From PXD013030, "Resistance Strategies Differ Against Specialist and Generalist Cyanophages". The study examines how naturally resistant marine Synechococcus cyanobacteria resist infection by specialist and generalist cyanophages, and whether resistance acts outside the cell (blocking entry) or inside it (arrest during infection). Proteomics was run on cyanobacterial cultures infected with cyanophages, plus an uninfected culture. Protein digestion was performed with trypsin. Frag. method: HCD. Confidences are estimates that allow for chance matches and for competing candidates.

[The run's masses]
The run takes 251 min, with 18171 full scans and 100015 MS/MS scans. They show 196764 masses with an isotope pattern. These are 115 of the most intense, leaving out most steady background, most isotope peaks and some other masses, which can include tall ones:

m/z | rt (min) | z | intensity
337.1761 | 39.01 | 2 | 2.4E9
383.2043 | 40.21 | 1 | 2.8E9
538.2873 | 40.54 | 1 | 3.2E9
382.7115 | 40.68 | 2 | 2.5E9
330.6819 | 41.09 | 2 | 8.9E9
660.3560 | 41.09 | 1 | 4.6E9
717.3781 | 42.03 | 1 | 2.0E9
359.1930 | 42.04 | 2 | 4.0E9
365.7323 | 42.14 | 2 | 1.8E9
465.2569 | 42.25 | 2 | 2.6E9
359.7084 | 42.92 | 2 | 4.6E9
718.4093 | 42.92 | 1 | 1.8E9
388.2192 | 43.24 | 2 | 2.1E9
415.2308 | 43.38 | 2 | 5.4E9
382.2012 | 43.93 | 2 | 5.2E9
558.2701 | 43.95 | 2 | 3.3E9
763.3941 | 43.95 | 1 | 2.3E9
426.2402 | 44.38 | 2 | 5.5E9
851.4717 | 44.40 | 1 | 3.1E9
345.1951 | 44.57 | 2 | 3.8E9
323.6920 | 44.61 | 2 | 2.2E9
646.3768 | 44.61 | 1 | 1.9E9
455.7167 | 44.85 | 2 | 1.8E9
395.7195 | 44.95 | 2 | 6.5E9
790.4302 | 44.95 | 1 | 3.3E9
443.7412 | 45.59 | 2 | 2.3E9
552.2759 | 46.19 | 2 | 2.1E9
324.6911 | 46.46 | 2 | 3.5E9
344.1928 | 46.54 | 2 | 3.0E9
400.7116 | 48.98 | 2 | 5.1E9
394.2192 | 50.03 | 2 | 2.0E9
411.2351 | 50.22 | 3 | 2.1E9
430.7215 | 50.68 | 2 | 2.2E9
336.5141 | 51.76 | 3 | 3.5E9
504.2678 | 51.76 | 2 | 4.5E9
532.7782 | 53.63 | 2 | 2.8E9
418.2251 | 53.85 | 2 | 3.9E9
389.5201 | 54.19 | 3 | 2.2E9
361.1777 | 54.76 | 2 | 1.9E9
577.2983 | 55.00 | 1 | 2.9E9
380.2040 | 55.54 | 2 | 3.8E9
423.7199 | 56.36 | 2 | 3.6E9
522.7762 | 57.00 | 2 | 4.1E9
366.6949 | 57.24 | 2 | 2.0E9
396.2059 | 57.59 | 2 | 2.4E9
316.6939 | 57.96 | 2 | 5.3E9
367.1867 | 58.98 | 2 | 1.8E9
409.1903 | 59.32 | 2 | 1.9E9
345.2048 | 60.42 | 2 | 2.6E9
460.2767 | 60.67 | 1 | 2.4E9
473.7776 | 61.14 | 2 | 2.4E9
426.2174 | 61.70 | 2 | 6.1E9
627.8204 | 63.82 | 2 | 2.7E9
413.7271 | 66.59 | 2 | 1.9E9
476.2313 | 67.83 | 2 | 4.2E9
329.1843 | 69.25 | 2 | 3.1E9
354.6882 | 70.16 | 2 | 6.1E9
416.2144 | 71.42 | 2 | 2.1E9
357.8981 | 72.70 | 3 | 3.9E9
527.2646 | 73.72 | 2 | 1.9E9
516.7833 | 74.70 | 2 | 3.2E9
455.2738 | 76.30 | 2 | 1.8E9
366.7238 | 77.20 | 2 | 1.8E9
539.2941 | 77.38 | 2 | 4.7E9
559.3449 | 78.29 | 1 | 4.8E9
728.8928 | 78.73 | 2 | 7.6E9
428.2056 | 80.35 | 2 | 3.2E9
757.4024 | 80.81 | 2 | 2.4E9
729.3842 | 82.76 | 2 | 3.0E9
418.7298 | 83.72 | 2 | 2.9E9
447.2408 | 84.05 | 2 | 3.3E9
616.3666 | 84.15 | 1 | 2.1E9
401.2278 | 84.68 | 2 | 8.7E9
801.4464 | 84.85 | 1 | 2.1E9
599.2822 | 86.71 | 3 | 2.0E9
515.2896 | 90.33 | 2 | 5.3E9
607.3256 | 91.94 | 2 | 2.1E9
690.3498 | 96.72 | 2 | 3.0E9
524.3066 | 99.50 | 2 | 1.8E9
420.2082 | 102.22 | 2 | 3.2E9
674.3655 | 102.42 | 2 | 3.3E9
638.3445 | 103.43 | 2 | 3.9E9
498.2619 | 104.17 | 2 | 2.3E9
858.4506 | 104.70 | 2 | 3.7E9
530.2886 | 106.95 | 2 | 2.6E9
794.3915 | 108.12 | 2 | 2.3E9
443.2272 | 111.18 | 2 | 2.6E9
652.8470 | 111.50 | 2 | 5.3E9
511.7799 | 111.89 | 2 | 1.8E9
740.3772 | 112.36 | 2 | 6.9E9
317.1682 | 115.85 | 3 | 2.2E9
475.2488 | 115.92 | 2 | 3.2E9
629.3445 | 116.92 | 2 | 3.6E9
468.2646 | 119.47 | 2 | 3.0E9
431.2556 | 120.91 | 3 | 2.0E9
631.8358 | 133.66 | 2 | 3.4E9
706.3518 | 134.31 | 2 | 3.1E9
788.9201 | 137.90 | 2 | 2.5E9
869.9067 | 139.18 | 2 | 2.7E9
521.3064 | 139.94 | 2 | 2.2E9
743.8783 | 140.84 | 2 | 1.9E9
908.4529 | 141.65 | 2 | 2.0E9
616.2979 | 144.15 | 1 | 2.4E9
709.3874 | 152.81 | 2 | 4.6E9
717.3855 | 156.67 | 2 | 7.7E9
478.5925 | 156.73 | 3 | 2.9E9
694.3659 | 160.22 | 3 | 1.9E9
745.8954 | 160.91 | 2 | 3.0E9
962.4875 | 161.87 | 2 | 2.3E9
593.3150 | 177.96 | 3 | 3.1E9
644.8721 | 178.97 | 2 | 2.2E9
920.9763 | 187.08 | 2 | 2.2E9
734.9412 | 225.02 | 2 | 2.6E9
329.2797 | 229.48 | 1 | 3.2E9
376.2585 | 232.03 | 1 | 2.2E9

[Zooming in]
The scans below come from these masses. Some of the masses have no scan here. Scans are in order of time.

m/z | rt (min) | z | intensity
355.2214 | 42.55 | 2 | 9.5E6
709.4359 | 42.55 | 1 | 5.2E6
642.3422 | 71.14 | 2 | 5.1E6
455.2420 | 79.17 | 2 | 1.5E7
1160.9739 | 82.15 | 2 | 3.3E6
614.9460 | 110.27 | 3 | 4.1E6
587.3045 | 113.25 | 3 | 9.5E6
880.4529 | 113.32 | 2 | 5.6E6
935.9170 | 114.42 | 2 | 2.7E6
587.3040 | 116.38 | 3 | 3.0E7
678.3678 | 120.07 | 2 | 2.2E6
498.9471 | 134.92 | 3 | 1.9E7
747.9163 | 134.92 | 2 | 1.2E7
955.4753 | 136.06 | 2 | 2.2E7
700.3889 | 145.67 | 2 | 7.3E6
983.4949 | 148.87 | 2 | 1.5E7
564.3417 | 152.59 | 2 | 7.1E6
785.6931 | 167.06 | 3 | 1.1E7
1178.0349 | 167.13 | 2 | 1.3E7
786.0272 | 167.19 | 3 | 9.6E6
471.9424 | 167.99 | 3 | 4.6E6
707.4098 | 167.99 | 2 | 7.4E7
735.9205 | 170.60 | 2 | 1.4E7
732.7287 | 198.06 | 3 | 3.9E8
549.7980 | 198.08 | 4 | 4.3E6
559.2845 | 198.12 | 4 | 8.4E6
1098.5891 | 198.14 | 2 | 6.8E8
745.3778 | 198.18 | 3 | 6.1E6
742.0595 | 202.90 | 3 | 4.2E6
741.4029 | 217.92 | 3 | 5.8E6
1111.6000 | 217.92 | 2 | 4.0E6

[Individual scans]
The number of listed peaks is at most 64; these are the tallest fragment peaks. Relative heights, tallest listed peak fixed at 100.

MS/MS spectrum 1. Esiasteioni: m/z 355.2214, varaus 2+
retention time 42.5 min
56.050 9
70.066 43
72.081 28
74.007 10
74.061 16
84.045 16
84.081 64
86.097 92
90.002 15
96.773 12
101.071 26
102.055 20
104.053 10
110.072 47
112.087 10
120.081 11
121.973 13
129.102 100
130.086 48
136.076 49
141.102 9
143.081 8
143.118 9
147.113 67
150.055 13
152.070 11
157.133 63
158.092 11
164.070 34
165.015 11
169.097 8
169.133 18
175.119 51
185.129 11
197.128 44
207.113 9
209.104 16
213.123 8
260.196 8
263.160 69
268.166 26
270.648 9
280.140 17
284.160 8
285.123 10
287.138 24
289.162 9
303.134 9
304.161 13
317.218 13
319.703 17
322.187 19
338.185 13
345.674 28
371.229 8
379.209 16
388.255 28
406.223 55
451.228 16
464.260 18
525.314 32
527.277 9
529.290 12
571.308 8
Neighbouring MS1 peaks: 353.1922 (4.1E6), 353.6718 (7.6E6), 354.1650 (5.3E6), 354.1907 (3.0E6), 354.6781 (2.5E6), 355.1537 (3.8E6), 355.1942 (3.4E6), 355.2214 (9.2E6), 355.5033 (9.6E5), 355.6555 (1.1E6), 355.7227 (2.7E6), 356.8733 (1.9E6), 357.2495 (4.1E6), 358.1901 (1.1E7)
Likeliest peptide: ALHAAVK
Chance of being right: 95%
Other possibilities: none
Peak assignments: 147.113 (y1 +K) | 317.218 (y3 +AV) | 388.255 (y4 +A) | 525.314 (y5 +H) | 263.160 (y5++) | 319.703 (y6++ +L) | 185.129 (b2 +AL) | 322.187 (b3 +H) | 464.260 (b5 +AA) | 129.102 (y1-H2O) | 130.086 (y1-NH3) | 371.229 (y4-NH3) | 157.133 (a2) | 280.140 (internal HAA) | 379.209 (internal HAAV) | 72.081 (V immonium) | 84.081 (K-NH3 immonium) | 86.097 (L/I immonium) | 110.072 (H immonium)

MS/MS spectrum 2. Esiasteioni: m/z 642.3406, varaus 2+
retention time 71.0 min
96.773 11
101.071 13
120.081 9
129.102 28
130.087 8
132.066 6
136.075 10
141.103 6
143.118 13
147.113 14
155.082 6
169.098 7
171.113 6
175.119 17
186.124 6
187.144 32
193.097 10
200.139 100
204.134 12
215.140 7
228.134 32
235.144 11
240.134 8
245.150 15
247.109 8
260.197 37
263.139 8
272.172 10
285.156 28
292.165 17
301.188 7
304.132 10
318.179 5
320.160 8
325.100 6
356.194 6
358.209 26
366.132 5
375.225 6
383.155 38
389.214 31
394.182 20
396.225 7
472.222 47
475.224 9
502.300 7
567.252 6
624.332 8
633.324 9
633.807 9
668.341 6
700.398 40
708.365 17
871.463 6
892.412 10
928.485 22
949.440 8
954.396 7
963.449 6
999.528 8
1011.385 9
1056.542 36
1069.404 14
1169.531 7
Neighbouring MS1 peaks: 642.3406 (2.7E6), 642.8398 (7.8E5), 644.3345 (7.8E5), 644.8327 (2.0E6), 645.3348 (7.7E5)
Likeliest peptide: no reliable match

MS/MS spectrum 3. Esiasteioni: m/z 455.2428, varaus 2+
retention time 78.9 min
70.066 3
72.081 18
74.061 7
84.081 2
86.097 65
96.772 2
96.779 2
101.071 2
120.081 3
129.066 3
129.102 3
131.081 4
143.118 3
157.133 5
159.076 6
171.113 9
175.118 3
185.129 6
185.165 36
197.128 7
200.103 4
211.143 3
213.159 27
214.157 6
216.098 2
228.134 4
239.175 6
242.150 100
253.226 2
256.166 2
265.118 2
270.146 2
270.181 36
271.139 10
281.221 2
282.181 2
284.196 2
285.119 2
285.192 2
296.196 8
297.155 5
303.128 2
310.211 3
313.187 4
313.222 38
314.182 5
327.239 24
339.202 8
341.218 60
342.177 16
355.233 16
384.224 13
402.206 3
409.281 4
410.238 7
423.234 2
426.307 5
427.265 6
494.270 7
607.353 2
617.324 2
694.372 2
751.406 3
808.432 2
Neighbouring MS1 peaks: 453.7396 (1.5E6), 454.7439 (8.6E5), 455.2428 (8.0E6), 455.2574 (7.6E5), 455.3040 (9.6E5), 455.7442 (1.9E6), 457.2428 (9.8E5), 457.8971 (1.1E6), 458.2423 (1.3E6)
Likeliest peptide: TGGSIAFTR
Chance of being right: 85%
Other possibilities: none
Peak assignments: 175.118 (y1 +R) | 423.234 (y3 +FT) | 494.270 (y4 +A) | 607.353 (y5 +I) | 751.406 (y7 +GS) | 808.432 (y8 +G) | 159.076 (b2 +TG) | 216.098 (b3 +G) | 303.128 (b4 +S) | 285.119 (b4-H2O) | 74.061 (a1) | 131.081 (a2) | 86.097 (L/I immonium) | 120.081 (F immonium)

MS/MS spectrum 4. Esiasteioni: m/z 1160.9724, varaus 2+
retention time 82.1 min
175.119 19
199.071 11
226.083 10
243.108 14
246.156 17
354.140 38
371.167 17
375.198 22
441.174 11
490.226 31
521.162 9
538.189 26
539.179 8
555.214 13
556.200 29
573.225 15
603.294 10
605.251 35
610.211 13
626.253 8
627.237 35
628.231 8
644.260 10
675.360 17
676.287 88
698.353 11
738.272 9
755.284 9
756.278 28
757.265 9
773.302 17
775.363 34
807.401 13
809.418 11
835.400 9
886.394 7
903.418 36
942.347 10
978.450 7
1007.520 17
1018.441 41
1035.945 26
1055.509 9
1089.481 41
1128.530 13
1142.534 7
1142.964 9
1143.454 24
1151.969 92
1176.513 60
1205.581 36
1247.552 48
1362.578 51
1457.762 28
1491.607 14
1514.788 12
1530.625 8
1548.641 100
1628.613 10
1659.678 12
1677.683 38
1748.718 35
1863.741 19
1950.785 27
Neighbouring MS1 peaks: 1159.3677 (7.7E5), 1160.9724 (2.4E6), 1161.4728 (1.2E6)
Likeliest peptide: QNQSDAEGEDASADQVADDEAR
Chance of being right: 99%
Other possibilities: none
Peak assignments: 175.119 (y1 +R) | 246.156 (y2 +A) | 375.198 (y3 +E) | 490.226 (y4 +D) | 605.251 (y5 +D) | 676.287 (y6 +A) | 775.363 (y7 +V) | 903.418 (y8 +Q) | 1018.441 (y9 +D) | 1089.481 (y10 +A) | 1176.513 (y11 +S) | 1247.552 (y12 +A) | 1362.578 (y13 +D) | 1491.607 (y14 +E) | 1548.641 (y15 +G) | 1677.683 (y16 +E) | 1748.718 (y17 +A) | 1863.741 (y18 +D) | 1950.785 (y19 +S) | 243.108 (b2 +QN) | 371.167 (b3 +Q) | 573.225 (b5 +SD) | 644.260 (b6 +A) | 773.302 (b7 +E) | 886.394 (y8-NH3) | 1530.625 (y15-H2O) | 1659.678 (y16-H2O) | 226.083 (b2-NH3) | 354.140 (b3-NH3) | 441.174 (b4-NH3) | 555.214 (b5-H2O) | 556.200 (b5-NH3) | 626.253 (b6-H2O) | 627.237 (b6-NH3) | 756.278 (b7-NH3) | 942.347 (b9-NH3) | 1628.613 (b16-NH3) | 1151.969 (prec-H2O++)

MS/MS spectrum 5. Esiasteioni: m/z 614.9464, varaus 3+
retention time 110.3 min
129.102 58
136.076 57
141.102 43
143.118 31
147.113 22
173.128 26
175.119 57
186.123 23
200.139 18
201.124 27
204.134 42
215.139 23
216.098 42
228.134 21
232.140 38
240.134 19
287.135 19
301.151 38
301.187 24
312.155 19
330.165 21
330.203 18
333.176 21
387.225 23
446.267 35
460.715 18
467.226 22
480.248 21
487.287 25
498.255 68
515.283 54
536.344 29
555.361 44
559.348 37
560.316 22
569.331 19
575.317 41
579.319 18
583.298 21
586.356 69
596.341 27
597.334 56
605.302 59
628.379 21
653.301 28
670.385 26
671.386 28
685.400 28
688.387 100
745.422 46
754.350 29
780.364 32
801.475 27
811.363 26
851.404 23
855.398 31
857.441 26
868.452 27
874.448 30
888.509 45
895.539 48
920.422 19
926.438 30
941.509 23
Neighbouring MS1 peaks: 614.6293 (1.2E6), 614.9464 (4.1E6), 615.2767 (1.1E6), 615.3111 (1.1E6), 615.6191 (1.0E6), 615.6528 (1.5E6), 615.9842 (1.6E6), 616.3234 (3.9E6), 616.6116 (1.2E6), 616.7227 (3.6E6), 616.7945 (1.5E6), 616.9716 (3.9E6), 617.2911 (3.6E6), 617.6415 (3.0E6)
Likeliest peptide: SQAEQASSQATTWYER
Chance of being right: 99%
Other possibilities: none
Peak assignments: 175.119 (y1 +R) | 467.226 (y3 +YE) | 653.301 (y4 +W) | 754.350 (y5 +T) | 855.398 (y6 +T) | 926.438 (y7 +A) | 216.098 (b2 +SQ) | 287.135 (b3 +A) | 136.076 (Y immonium)

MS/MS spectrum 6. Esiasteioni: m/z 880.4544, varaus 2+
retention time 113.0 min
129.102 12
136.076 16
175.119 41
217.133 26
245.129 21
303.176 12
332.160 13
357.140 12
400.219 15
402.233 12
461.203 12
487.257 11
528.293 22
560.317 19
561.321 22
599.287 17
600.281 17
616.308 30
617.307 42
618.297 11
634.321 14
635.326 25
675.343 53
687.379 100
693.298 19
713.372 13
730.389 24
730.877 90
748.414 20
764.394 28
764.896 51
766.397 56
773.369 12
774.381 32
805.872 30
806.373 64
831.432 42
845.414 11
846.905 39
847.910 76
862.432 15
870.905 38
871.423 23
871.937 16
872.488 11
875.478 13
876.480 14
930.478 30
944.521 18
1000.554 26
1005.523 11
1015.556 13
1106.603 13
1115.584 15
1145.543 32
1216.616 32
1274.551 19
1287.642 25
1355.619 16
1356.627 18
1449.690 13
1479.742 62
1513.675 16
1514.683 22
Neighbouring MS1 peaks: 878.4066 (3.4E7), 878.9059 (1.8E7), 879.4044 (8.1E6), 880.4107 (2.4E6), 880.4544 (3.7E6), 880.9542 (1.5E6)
Likeliest peptide: LDAPFTDQK(+57.02)PGTSGLR
Chance of being right: 90%
Other possibilities: none
Peak assignments: 175.119 (y1 +R) | 687.379 (y7) | 872.488 (y8 +K(+57.02)) | 1000.554 (y9 +Q) | 1115.584 (y10 +D) | 730.877 (y13++ +PFT) | 766.397 (y14++ +A) | 871.937 (prec-NH3++) | 461.203 (internal PFTD) | 774.381 (internal PFTDQK(+57.02))

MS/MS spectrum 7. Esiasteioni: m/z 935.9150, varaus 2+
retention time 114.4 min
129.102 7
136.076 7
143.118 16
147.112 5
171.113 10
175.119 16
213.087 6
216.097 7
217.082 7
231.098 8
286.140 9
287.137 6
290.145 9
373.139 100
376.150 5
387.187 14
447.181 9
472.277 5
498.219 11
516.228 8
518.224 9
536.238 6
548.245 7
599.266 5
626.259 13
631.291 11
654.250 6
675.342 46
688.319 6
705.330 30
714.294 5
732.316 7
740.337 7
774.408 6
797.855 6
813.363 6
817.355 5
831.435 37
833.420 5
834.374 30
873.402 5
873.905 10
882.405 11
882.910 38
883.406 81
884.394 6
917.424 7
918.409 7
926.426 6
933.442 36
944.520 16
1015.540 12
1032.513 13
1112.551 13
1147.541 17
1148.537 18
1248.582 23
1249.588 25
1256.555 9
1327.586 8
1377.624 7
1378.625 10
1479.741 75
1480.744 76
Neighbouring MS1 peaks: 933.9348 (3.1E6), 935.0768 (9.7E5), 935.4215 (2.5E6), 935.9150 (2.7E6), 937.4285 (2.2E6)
Likeliest peptide: no confident match

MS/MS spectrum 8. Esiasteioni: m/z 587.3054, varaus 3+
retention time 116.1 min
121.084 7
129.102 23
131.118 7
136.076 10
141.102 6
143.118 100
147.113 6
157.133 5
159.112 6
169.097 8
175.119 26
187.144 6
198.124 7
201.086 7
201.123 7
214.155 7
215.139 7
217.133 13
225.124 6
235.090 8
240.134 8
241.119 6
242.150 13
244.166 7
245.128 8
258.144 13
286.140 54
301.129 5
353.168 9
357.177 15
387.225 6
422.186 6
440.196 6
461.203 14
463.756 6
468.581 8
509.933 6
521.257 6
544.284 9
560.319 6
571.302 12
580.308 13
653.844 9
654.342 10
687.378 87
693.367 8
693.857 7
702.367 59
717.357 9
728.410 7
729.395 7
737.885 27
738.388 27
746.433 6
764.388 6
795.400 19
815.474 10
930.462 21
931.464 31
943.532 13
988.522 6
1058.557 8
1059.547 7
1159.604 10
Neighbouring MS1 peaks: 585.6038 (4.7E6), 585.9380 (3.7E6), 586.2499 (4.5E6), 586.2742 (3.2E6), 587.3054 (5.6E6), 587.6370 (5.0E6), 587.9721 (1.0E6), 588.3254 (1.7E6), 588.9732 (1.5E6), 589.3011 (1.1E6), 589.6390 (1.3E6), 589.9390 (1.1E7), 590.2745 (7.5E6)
Likeliest peptide: (+57.02)-LDAPFTDQKPGTSGLR
Chance of being right: 80%
Other possibilities: none
Peak assignments: 175.119 (y1 +R) | 687.378 (y7) | 815.474 (y8 +K) | 943.532 (y9 +Q) | 1058.557 (y10 +D) | 1159.604 (y11 +T) | 580.308 (y11++) | 653.844 (y12++ +F) | 702.367 (y13++ +P) | 468.581 (y13+++) | 737.885 (y14++ +A) | 795.400 (y15++ +D) | 286.140 (b2 +(+57.02)-LD) | 357.177 (b3 +A) | 463.756 (y9-NH3++) | 571.302 (y11-H2O++) | 693.367 (y13-H2O++) | 693.857 (y13-NH3++) | 143.118 (a1) | 258.144 (a2) | 141.102 (internal AP-CO) | 169.097 (internal AP) | 217.133 (internal PF-CO) | 245.128 (internal PF) | 461.203 (internal PFTD) | 717.357 (internal PFTDQK) | 654.342 (y12++ isotope) | 738.388 (y14++ isotope)

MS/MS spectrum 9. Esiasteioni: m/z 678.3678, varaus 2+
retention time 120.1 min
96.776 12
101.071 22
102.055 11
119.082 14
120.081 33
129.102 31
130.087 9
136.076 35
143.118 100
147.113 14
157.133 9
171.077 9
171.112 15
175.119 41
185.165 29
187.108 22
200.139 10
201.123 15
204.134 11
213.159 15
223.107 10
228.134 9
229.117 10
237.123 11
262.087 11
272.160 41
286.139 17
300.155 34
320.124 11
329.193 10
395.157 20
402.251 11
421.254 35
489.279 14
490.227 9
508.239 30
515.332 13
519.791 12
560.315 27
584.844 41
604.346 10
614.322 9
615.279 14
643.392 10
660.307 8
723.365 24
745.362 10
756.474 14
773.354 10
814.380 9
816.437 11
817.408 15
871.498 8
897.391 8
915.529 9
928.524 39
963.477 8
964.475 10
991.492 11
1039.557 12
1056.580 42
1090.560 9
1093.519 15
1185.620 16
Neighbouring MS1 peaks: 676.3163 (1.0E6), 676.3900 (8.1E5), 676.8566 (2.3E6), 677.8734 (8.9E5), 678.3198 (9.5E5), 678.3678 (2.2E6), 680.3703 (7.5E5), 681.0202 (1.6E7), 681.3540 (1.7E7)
Likeliest peptide: (+57.02)-LEQGDLQLQVR
Chance of being right: 85%
Other possibilities: none
Peak assignments: 175.119 (y1 +R) | 402.251 (y3 +QV) | 515.332 (y4 +L) | 643.392 (y5 +Q) | 756.474 (y6 +L) | 871.498 (y7 +D) | 928.524 (y8 +G) | 1056.580 (y9 +Q) | 1185.620 (y10 +E) | 171.112 (b1 +(+57.02)-L) | 300.155 (b2 +E) | 1039.557 (y9-NH3) | 519.791 (y9-H2O++) | 143.118 (a1) | 272.160 (a2) | 286.139 (internal GDL) | 101.071 (Q immonium) | 102.055 (E immonium)

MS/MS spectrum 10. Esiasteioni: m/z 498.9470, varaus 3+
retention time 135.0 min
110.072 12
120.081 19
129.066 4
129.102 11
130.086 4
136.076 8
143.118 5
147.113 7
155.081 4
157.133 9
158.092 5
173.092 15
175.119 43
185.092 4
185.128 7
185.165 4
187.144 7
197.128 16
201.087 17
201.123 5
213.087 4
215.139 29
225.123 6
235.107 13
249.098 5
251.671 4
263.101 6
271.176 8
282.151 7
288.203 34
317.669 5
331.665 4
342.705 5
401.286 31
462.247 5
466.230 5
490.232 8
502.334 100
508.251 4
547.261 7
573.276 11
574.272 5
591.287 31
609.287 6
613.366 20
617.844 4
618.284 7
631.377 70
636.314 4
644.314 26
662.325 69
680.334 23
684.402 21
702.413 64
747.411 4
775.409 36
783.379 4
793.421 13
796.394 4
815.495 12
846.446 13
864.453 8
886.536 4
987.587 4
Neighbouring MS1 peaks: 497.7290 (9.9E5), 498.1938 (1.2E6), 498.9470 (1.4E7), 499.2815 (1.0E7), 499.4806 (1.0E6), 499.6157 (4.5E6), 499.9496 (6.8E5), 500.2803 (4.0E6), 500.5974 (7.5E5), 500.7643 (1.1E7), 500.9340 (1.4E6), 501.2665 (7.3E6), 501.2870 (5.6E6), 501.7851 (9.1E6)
Likeliest peptide: EIQHTALAETLLR
Chance of being right: 99%
Other possibilities: none
Peak assignments: 175.119 (y1 +R) | 288.203 (y2 +L) | 401.286 (y3 +L) | 502.334 (y4 +T) | 251.671 (y4++) | 631.377 (y5 +E) | 702.413 (y6 +A) | 815.495 (y7 +L) | 886.536 (y8 +A) | 987.587 (y9 +T) | 508.251 (b4) | 680.334 (b6 +TA) | 793.421 (b7 +L) | 864.453 (b8 +A) | 158.092 (y1-NH3) | 271.176 (y2-NH3) | 613.366 (y5-H2O) | 684.402 (y6-H2O) | 342.705 (y6-H2O++) | 617.844 (y11-H2O++) | 225.123 (b2-H2O) | 591.287 (b5-H2O) | 662.325 (b6-H2O) | 331.665 (b6-H2O++) | 775.409 (b7-H2O) | 846.446 (b8-H2O) | 215.139 (a2) | 155.081 (internal TA-H2O) | 157.133 (internal AL-CO) | 173.092 (internal TA) | 185.128 (internal AL) | 201.087 (internal AE) | 110.072 (H immonium)

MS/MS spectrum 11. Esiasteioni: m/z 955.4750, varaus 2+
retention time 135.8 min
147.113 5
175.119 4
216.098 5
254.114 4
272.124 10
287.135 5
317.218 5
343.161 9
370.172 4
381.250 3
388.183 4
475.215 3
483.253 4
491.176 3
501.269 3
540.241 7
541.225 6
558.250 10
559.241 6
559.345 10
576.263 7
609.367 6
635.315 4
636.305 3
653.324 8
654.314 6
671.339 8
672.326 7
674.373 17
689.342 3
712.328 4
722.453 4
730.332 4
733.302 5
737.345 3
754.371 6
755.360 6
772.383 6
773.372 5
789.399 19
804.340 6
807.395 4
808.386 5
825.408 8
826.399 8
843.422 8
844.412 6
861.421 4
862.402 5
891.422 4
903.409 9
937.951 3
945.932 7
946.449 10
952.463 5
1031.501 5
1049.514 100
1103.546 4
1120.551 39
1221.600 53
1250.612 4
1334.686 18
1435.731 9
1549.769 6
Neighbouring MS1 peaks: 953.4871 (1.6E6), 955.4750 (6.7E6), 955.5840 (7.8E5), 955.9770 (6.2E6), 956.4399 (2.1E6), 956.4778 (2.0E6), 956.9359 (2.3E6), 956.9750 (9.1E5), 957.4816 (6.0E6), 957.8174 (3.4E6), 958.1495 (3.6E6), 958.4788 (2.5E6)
Likeliest peptide: STTANTLTAPYN(+0.98)DLEAVK
Chance of being right: 99%
Other possibilities: none
Peak assignments: 147.113 (y1 +K) | 317.218 (y3 +AV) | 559.345 (y5 +LE) | 674.373 (y6 +D) | 789.399 (y7 +N(+0.98)) | 952.463 (y8 +Y) | 1049.514 (y9 +P) | 1120.551 (y10 +A) | 1221.600 (y11 +T) | 1334.686 (y12 +L) | 1435.731 (y13 +T) | 1549.769 (y14 +N) | 475.215 (b5) | 576.263 (b6 +T) | 689.342 (b7 +L) | 1031.501 (y9-H2O) | 272.124 (b3-H2O) | 343.161 (b4-H2O) | 558.250 (b6-H2O) | 559.241 (b6-NH3) | 671.339 (b7-H2O) | 672.326 (b7-NH3) | 772.383 (b8-H2O) | 773.372 (b8-NH3) | 843.422 (b9-H2O) | 844.412 (b9-NH3) | 1103.546 (b11-H2O) | 216.098 (internal NT) | 287.135 (internal TAN) | 388.183 (internal TTAN) | 491.176 (internal PYN(+0.98)D) | 733.302 (internal PYN(+0.98)DLE)

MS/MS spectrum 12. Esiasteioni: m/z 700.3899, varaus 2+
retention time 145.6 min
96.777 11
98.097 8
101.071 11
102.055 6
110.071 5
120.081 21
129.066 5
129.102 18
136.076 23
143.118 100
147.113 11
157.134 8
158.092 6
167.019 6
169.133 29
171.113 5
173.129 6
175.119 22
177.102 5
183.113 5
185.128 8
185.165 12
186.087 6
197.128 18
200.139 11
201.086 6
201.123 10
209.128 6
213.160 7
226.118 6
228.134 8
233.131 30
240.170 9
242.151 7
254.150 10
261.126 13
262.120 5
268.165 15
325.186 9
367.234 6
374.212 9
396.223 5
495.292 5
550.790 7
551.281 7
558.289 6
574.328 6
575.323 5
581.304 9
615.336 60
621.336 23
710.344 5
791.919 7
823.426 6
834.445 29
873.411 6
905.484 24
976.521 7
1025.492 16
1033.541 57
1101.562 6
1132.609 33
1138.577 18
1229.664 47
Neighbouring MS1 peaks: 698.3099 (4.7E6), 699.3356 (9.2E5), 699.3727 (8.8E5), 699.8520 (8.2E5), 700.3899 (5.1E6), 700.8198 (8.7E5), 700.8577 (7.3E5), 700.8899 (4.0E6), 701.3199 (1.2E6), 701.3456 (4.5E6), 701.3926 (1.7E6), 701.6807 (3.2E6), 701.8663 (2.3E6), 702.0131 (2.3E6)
Likeliest peptide: (+57.02)-IPVGAAGFEQVVR
Chance of being right: 85%
Other possibilities: none
Peak assignments: 175.119 (y1 +R) | 834.445 (y7) | 905.484 (y8 +A) | 976.521 (y9 +A) | 1033.541 (y10 +G) | 1132.609 (y11 +V) | 1229.664 (y12 +P) | 615.336 (y12++) | 171.113 (b1 +(+57.02)-I) | 268.165 (b2 +P) | 367.234 (b3 +V) | 495.292 (b5 +GA) | 158.092 (y1-NH3) | 143.118 (a1) | 240.170 (a2) | 129.066 (internal GA) | 169.133 (internal PV-CO) | 197.128 (internal PV) | 200.139 (internal QV-CO) | 228.134 (internal QV) | 254.150 (internal PVG) | 325.186 (internal PVGA) | 396.223 (internal PVGAA) | 101.071 (Q immonium) | 102.055 (E immonium) | 120.081 (F immonium)

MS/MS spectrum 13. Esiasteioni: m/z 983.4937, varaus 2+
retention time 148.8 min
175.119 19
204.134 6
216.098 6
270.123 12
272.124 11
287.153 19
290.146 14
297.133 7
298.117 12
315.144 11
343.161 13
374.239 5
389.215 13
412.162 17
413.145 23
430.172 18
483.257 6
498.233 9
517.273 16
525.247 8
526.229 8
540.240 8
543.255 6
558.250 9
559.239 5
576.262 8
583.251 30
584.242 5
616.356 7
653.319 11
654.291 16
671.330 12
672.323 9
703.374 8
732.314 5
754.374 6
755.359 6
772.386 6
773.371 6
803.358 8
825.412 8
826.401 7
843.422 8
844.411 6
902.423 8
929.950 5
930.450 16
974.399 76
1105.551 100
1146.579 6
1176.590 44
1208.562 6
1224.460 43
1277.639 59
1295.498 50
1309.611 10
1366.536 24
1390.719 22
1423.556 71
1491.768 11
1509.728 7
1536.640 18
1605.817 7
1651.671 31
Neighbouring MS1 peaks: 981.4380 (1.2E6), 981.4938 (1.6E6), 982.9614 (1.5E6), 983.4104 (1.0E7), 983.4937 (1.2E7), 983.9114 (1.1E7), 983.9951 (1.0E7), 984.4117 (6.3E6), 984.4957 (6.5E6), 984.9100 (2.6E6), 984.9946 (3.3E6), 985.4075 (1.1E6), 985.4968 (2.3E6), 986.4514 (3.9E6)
Likeliest peptide: no confident match

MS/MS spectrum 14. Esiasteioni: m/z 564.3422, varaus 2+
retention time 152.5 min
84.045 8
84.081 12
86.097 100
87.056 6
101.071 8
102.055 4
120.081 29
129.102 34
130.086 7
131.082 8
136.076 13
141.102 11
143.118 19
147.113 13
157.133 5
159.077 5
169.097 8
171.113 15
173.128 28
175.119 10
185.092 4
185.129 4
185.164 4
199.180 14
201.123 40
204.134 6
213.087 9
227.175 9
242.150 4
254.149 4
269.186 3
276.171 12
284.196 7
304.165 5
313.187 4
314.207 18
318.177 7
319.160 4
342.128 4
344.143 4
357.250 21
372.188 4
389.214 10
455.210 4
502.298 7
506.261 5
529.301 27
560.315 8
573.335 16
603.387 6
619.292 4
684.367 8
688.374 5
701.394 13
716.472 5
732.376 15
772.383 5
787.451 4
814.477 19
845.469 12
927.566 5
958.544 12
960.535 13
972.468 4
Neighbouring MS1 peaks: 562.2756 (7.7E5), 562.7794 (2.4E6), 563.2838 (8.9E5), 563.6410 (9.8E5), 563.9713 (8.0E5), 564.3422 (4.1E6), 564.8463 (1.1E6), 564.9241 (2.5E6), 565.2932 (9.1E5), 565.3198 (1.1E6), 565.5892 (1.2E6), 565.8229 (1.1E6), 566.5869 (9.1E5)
Likeliest peptide: SLILQAIANGK
Chance of being right: 99%
Other possibilities: none
Peak assignments: 147.113 (y1 +K) | 204.134 (y2 +G) | 318.177 (y3 +N) | 389.214 (y4 +A) | 502.298 (y5 +I) | 573.335 (y6 +A) | 701.394 (y7 +Q) | 814.477 (y8 +L) | 927.566 (y9 +I) | 201.123 (b2 +SL) | 314.207 (b3 +I) | 129.102 (y1-H2O) | 130.086 (y1-NH3) | 372.188 (y4-NH3) | 684.367 (y7-NH3) | 173.128 (a2) | 157.133 (internal AI-CO) | 185.129 (internal AI) | 199.180 (internal LI-CO) | 227.175 (internal LI) | 242.150 (internal LQ) | 313.187 (internal LQA) | 84.045 (Q-NH3 immonium) | 84.081 (K-NH3 immonium) | 86.097 (L/I immonium) | 87.056 (N immonium) | 101.071 (Q immonium)
Likely interfering peptide: APDELFVPIK, charge 2, m/z 564.82; its peaks: 169.097 (b2) | 357.250 (y3) | 603.387 (y5) | 716.472 (y6) | 772.383 (b7) | 960.535 (y8)

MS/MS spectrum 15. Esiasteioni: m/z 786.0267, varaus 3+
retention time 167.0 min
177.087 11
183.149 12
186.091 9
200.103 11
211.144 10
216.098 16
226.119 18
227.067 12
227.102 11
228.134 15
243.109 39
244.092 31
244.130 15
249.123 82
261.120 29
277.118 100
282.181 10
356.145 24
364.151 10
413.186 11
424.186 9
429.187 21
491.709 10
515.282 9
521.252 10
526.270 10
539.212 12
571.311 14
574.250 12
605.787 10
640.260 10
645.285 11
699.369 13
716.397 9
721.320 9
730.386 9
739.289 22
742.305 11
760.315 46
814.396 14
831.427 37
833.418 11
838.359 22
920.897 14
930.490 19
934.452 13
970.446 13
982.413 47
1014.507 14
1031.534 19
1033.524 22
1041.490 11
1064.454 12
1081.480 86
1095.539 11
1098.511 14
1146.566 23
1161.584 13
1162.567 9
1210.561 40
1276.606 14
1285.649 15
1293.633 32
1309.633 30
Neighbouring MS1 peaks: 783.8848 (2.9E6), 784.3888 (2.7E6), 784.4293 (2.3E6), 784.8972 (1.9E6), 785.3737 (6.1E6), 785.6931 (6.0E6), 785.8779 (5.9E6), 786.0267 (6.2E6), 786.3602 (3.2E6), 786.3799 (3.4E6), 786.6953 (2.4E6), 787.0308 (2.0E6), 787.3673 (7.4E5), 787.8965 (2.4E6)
Likeliest peptide: DKPPEDGNEVPEEFAADPLAGAS with an M+1 precursor
Chance of being right: 60%
Other possibilities: none
Peak assignments: 177.087 (y2 +AS) | 515.282 (y6) | 244.130 (b2 +DK) | 982.413 (b9) | 491.709 (b9++) | 1081.480 (b10 +V) | 920.897 (b17++) | 216.098 (y3-H2O) | 226.119 (b2-H2O) | 227.102 (b2-NH3) | 721.320 (b7-H2O) | 1064.454 (b10-NH3) | 645.285 (b12-H2O++) | 200.103 (internal AGA) | 282.181 (internal PLA) | 356.145 (internal PEE) | 574.250 (internal PEEFA)

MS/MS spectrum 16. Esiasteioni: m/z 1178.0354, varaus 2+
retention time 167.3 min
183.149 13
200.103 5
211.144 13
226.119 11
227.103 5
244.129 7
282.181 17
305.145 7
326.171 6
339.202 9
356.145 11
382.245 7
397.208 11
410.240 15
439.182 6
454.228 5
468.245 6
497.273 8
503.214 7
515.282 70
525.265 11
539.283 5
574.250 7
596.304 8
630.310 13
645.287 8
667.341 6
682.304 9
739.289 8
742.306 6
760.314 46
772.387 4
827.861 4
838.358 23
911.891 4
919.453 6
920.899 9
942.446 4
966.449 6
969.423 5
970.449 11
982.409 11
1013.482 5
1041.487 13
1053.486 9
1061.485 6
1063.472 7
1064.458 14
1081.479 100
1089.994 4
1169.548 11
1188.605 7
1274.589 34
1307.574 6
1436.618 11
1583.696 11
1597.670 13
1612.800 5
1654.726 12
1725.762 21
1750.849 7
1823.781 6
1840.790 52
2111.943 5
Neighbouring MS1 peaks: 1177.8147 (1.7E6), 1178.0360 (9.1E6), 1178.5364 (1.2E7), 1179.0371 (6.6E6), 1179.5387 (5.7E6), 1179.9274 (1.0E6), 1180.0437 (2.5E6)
Likeliest peptide: DKPPEDGNEVPEEFAADPLAGAS
Chance of being right: 99%
Other possibilities: none
Peak assignments: 305.145 (y4) | 515.282 (y6 +PL) | 630.310 (y7 +D) | 772.387 (y9 +AA) | 919.453 (y10 +F) | 1274.589 (y13 +PEE) | 2111.943 (y21) | 244.129 (b2 +DK) | 682.304 (b6) | 982.409 (b9 +GNE) | 1081.479 (b10 +V) | 1307.574 (b12 +PE) | 1436.618 (b13 +E) | 1583.696 (b14 +F) | 1654.726 (b15 +A) | 827.861 (b15++) | 1725.762 (b16 +A) | 1840.790 (b17 +D) | 920.899 (b17++) | 969.423 (b18++ +P) | 1061.485 (b20++ +LA) | 1089.994 (b21++ +G) | 497.273 (y6-H2O) | 226.119 (b2-H2O) | 227.103 (b2-NH3) | 1063.472 (b10-H2O) | 1064.458 (b10-NH3) | 645.287 (b12-H2O++) | 911.891 (b17-H2O++) | 1053.486 (a10) | 183.149 (internal PL-CO) | 200.103 (internal AGA) | 211.144 (internal PL) | 282.181 (internal PLA) | 326.171 (internal EVP) | 339.202 (internal PLAG) | 356.145 (internal PEE) | 397.208 (internal ADPL) | 410.240 (internal PLAGA) | 439.182 (internal PPED) | 503.214 (internal PEEF) | 574.250 (internal PEEFA)

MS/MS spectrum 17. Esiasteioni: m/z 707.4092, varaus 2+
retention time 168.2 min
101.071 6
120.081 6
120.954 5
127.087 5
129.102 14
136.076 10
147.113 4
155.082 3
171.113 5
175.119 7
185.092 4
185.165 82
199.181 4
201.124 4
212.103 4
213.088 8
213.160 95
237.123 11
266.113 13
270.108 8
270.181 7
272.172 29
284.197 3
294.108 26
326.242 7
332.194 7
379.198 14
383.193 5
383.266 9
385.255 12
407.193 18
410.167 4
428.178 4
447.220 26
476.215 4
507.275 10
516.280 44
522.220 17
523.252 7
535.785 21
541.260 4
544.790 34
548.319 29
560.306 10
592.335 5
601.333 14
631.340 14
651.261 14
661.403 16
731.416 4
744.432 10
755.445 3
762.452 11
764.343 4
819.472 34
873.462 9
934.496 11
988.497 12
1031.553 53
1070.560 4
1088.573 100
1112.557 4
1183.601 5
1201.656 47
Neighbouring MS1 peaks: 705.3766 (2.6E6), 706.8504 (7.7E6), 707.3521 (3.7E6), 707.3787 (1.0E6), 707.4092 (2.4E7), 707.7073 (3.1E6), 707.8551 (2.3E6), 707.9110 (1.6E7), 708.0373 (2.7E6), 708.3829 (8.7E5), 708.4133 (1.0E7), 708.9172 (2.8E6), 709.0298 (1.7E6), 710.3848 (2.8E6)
Likeliest peptide: VIIGPDGTIYLPR
Chance of being right: 99%
Other possibilities: none
Peak assignments: 175.119 (y1 +R) | 272.172 (y2 +P) | 385.255 (y3 +L) | 548.319 (y4 +Y) | 661.403 (y5 +I) | 762.452 (y6 +T) | 819.472 (y7 +G) | 934.496 (y8 +D) | 1031.553 (y9 +P) | 516.280 (y9++) | 1088.573 (y10 +G) | 544.790 (y10++) | 1201.656 (y11 +I) | 601.333 (y11++) | 213.160 (b2 +VI) | 326.242 (b3 +I) | 383.266 (b4 +G) | 507.275 (y9-H2O++) | 1070.560 (y10-H2O) | 535.785 (y10-H2O++) | 185.165 (a2) | 127.087 (internal GP-CO) | 155.082 (internal GP) | 171.113 (internal IG) | 185.092 (internal PD-CO) | 213.088 (internal PD) | 270.108 (internal GPD) | 284.197 (internal IIG) | 383.193 (internal IGPD) | 136.076 (Y immonium)

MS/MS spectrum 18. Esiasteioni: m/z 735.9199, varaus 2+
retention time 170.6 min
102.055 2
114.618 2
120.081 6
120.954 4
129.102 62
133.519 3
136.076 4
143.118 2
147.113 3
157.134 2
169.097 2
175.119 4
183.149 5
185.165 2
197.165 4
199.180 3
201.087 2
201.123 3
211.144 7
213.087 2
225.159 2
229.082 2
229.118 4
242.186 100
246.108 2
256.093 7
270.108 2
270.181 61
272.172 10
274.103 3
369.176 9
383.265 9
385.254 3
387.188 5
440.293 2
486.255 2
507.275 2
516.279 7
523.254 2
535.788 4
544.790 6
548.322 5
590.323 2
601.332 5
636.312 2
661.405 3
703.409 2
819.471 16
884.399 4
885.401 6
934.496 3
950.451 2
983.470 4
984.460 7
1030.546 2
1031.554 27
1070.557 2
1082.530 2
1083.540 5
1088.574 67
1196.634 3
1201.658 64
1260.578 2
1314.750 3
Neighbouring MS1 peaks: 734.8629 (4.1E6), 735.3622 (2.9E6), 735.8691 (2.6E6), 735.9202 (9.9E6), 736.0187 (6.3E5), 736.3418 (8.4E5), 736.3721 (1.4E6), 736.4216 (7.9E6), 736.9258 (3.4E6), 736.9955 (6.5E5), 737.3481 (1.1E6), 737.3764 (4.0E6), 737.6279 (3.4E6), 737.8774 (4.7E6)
Relative to scan 17, the neutral mass is about 57.02 Da heavier. The peaks in common include that scan's y7, y8, y9, y9++, y10, y10++, y11 and y11++. Moved by the same mass: scan 17's b2 to 270.181, b3 to 383.265.
Likeliest peptide: (+57.02)-VIIGPDGTIYLPR
Chance of being right: 70%
Other possibilities: none
Peak assignments: 175.119 (y1 +R) | 272.172 (y2 +P) | 385.254 (y3 +L) | 548.322 (y4 +Y) | 661.405 (y5 +I) | 819.471 (y7 +GT) | 934.496 (y8 +D) | 1031.554 (y9 +P) | 516.279 (y9++) | 1088.574 (y10 +G) | 544.790 (y10++) | 1201.658 (y11 +I) | 601.332 (y11++) | 1314.750 (y12 +I) | 270.181 (b2 +(+57.02)-VI) | 383.265 (b3 +I) | 507.275 (y9-H2O++) | 1070.557 (y10-H2O) | 535.788 (y10-H2O++) | 129.102 (a1) | 242.186 (a2) | 183.149 (internal LP-CO) | 211.144 (internal LP) | 213.087 (internal PD) | 256.093 (internal DGT-H2O) | 270.108 (internal GPD) | 274.103 (internal DGT) | 387.188 (internal DGTI) | 136.076 (Y immonium)

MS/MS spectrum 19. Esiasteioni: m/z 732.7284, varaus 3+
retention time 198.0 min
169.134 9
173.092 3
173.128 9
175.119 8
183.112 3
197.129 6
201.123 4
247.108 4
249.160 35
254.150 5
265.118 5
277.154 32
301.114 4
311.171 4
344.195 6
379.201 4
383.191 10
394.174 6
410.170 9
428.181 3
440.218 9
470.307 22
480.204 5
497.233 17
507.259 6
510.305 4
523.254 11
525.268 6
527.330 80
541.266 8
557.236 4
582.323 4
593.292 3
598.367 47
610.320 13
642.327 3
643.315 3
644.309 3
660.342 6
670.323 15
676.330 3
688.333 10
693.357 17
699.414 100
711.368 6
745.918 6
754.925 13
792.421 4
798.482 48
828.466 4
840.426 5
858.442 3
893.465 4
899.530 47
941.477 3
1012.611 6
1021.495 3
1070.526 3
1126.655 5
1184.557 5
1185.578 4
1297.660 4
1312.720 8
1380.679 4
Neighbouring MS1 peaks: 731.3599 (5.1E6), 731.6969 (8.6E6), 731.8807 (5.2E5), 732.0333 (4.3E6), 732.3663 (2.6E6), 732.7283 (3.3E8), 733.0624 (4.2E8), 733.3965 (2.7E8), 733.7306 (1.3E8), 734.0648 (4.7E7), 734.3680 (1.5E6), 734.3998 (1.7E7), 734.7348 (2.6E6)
Likeliest peptide: LYYTFPVGENLTVTAGPVVR
Chance of being right: 99%
Other possibilities: none
Peak assignments: 175.119 (y1 +R) | 470.307 (y4 +PVV) | 527.330 (y5 +G) | 598.367 (y6 +A) | 699.414 (y7 +T) | 798.482 (y8 +V) | 899.530 (y9 +T) | 1012.611 (y10 +L) | 1126.655 (y11 +N) | 1312.720 (y13 +GE) | 754.925 (y15++ +PV) | 828.466 (y16++ +F) | 277.154 (b2 +LY) | 440.218 (b3 +Y) | 541.266 (b4 +T) | 688.333 (b5 +F) | 941.477 (b8 +PVG) | 1070.526 (b9 +E) | 1184.557 (b10 +N) | 510.305 (y5-NH3) | 745.918 (y15-H2O++) | 523.254 (b4-H2O) | 670.323 (b5-H2O) | 1380.679 (b12-H2O) | 249.160 (a2) | 660.342 (a5) | 169.134 (internal PV-CO) | 173.092 (internal TA) | 173.128 (internal TV-CO) | 183.112 (internal TV-H2O) | 197.129 (internal PV) | 201.123 (internal TV) | 247.108 (internal YT-H2O) | 254.150 (internal PVG) | 265.118 (internal YT) | 301.114 (internal GEN) | 344.195 (internal FPV) | 383.191 (internal PVGE) | 410.170 (internal YYT-H2O) | 428.181 (internal YYT) | 497.233 (internal PVGEN) | 610.320 (internal PVGENL)

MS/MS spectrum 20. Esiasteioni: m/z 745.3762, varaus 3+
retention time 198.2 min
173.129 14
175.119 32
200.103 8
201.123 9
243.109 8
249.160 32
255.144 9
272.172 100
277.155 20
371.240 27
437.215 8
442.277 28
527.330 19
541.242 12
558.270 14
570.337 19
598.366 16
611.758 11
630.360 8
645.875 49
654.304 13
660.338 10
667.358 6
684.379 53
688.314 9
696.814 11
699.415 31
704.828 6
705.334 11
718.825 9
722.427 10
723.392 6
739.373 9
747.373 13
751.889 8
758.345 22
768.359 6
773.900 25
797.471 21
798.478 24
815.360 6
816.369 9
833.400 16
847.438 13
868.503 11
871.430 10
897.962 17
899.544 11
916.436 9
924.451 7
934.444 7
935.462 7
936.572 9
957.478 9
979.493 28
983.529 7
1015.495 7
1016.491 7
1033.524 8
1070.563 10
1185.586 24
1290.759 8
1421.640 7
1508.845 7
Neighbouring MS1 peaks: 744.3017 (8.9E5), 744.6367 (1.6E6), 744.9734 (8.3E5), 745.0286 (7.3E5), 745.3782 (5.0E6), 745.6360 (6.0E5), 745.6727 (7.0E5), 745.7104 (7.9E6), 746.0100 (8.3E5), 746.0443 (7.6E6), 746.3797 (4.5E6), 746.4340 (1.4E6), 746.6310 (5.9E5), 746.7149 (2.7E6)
Relative to scan 19, this peptide measures about 37.94 Da heavier. Recurring here: that scan's b2, y1, y5, y6, y7, y8 and y9. Shifted by that mass, divided by the ion's charge: scan 19's y15++ to 773.900, y16++ to 847.438.
Likeliest peptide: LYYTFPVGENLTVTAGPVVR and a calcium ion in place of two protons (+37.947 Da), position not fixed by the fragments
Chance of being right: 90%
Other possibilities: none
Peak assignments: 175.119 (y1 +R) | 527.330 (y5) | 598.366 (y6 +A) | 699.415 (y7 +T) | 798.478 (y8 +V) | 899.544 (y9 +T) | 773.900 (y15++) | 847.438 (y16++ +F) | 897.962 (y17++ +T) | 979.493 (y18++ +Y) | 277.155 (b2 +LY) | 249.160 (a2) | 739.373 (prec-H2O+++)

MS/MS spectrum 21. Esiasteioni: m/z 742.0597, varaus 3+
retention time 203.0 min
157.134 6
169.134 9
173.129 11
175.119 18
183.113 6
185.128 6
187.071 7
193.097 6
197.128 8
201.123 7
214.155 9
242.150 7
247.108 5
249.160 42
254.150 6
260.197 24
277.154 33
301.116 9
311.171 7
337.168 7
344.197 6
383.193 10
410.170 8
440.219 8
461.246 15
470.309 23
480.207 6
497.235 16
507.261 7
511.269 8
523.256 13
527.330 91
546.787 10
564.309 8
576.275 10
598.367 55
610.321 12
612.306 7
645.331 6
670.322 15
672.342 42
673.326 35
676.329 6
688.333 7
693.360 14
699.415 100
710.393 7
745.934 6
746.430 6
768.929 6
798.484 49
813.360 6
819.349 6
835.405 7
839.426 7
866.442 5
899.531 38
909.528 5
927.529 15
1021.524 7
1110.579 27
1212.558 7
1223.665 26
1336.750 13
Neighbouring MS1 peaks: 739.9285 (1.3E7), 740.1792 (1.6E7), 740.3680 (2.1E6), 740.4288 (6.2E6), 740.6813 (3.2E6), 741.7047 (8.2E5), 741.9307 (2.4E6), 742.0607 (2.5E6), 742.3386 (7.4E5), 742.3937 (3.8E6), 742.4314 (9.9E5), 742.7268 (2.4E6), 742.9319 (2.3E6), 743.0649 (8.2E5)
Likeliest peptide: no reliable match

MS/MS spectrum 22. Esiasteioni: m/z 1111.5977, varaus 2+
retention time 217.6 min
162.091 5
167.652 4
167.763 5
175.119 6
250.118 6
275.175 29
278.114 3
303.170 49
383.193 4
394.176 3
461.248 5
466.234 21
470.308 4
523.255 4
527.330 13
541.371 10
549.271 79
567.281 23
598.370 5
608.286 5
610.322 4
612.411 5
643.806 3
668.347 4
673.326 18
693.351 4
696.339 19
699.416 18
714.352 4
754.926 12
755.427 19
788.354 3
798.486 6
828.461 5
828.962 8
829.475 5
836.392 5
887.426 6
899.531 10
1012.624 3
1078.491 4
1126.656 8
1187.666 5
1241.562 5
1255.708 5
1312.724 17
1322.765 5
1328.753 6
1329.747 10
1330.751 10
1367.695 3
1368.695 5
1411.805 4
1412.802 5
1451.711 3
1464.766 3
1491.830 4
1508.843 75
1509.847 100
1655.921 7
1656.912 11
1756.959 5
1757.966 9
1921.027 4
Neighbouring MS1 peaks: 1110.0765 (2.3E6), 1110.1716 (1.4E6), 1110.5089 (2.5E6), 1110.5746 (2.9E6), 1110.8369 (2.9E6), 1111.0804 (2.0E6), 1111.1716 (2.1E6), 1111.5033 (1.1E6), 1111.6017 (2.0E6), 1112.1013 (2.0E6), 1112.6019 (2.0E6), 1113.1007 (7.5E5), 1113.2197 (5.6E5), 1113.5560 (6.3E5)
Relative to scan 19, this peptide measures about 26.02 Da heavier. The peaks in common include that scan's y7, y8, y9, y10, y11, y13, y15++ and y16++. Moved by the same mass: that scan's b2 to 303.170, b3 to 466.234, b4 to 567.281, b5 to 714.352.
Likeliest peptide: (+26.02)-LYYTFPVGENLTVTAGPVVR
Chance of being right: 90%
Other possibilities: none
Peak assignments: 175.119 (y1 +R) | 470.308 (y4 +PVV) | 527.330 (y5 +G) | 598.370 (y6 +A) | 699.416 (y7 +T) | 798.486 (y8 +V) | 899.531 (y9 +T) | 1012.624 (y10 +L) | 1126.656 (y11 +N) | 1255.708 (y12 +E) | 1312.724 (y13 +G) | 1508.843 (y15 +PV) | 754.926 (y15++) | 1655.921 (y16 +F) | 828.461 (y16++) | 1756.959 (y17 +T) | 303.170 (b2 +(+26.02)-LY) | 466.234 (b3 +Y) | 567.281 (b4 +T) | 714.352 (b5 +F) | 1491.830 (y15-NH3) | 549.271 (b4-H2O) | 696.339 (b5-H2O) | 275.175 (a2) | 383.193 (internal PVGE) | 610.322 (internal PVGENL) | 755.427 (y15++ isotope) | 828.962 (y16++ isotope) | 1509.847 (y15 isotope) | 1656.912 (y16 isotope) | 1757.966 (y17 isotope)

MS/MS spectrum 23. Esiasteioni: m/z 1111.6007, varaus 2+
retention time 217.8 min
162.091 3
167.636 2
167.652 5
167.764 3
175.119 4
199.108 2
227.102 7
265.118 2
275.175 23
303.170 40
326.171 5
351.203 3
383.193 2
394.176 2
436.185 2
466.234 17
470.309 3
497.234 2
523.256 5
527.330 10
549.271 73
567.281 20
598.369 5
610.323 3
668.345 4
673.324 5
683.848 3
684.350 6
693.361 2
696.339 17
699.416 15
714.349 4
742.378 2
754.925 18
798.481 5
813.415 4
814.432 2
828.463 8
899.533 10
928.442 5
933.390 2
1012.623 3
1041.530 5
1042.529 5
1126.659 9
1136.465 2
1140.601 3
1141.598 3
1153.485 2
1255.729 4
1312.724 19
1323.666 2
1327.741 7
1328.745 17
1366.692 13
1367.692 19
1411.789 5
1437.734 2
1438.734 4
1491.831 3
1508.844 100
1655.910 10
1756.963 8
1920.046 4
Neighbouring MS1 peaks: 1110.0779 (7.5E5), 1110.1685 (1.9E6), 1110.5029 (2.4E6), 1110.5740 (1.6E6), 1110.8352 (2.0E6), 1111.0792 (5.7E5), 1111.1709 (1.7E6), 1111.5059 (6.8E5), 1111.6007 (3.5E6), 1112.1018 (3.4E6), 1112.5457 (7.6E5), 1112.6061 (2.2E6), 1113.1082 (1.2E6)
Same precursor as scan 22 and at about the same time. The peaks in common include scan 22's y10, y11, y13, y15, y15++, y16, y16++ and y17.
Likeliest peptide: (+26.02)-LYYTFPVGENLTVTAGPVVR
Chance of being right: 90%
Other possibilities: none
Peak assignments: 175.119 (y1 +R) | 470.309 (y4 +PVV) | 527.330 (y5 +G) | 598.369 (y6 +A) | 699.416 (y7 +T) | 798.481 (y8 +V) | 899.533 (y9 +T) | 1012.623 (y10 +L) | 1126.659 (y11 +N) | 1312.724 (y13 +GE) | 1411.789 (y14 +V) | 1508.844 (y15 +P) | 754.925 (y15++) | 1655.910 (y16 +F) | 828.463 (y16++) | 1756.963 (y17 +T) | 303.170 (b2 +(+26.02)-LY) | 466.234 (b3 +Y) | 567.281 (b4 +T) | 714.349 (b5 +F) | 1323.666 (b11) | 549.271 (b4-H2O) | 696.339 (b5-H2O) | 275.175 (a2) | 265.118 (internal YT) | 383.193 (internal PVGE) | 497.234 (internal PVGEN) | 610.323 (internal PVGENL)

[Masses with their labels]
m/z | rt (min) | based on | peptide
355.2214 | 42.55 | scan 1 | ALHAAVK
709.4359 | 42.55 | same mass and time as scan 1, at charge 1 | ALHAAVK
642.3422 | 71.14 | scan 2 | not assigned
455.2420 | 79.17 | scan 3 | TGGSIAFTR
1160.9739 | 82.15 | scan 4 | QNQSDAEGEDASADQVADDEAR
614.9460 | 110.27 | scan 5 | SQAEQASSQATTWYER
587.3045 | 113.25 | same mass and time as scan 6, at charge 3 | LDAPFTDQK(+57.02)PGTSGLR
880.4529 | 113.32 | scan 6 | LDAPFTDQK(+57.02)PGTSGLR
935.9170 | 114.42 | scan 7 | not assigned
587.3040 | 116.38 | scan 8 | (+57.02)-LDAPFTDQKPGTSGLR (uncertain)
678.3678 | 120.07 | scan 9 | (+57.02)-LEQGDLQLQVR
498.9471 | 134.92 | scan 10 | EIQHTALAETLLR
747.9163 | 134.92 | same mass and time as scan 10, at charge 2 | EIQHTALAETLLR
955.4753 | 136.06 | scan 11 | STTANTLTAPYN(+0.98)DLEAVK
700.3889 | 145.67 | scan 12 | (+57.02)-IPVGAAGFEQVVR
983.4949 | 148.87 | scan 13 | not assigned
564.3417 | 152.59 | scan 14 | SLILQAIANGK
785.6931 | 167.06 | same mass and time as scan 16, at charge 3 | DKPPEDGNEVPEEFAADPLAGAS
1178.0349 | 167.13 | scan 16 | DKPPEDGNEVPEEFAADPLAGAS
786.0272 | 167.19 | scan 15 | DKPPEDGNEVPEEFAADPLAGAS with an M+1 precursor (uncertain)
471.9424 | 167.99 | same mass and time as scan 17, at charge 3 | VIIGPDGTIYLPR
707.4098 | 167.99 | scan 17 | VIIGPDGTIYLPR
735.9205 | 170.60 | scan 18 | (+57.02)-VIIGPDGTIYLPR (uncertain)
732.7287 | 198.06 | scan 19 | LYYTFPVGENLTVTAGPVVR
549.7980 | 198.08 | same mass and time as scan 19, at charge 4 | LYYTFPVGENLTVTAGPVVR
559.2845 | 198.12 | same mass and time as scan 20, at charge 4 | LYYTFPVGENLTVTAGPVVR with a calcium ion in place of two protons (+37.947 Da) (unlocalised)
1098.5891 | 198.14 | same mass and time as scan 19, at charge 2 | LYYTFPVGENLTVTAGPVVR
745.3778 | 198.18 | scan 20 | LYYTFPVGENLTVTAGPVVR, carrying a calcium ion in place of two protons (+37.947 Da) at an undetermined site
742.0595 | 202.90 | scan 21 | not assigned
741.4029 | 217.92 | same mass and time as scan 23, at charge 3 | (+26.02)-LYYTFPVGENLTVTAGPVVR
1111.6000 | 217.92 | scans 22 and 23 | (+26.02)-LYYTFPVGENLTVTAGPVVR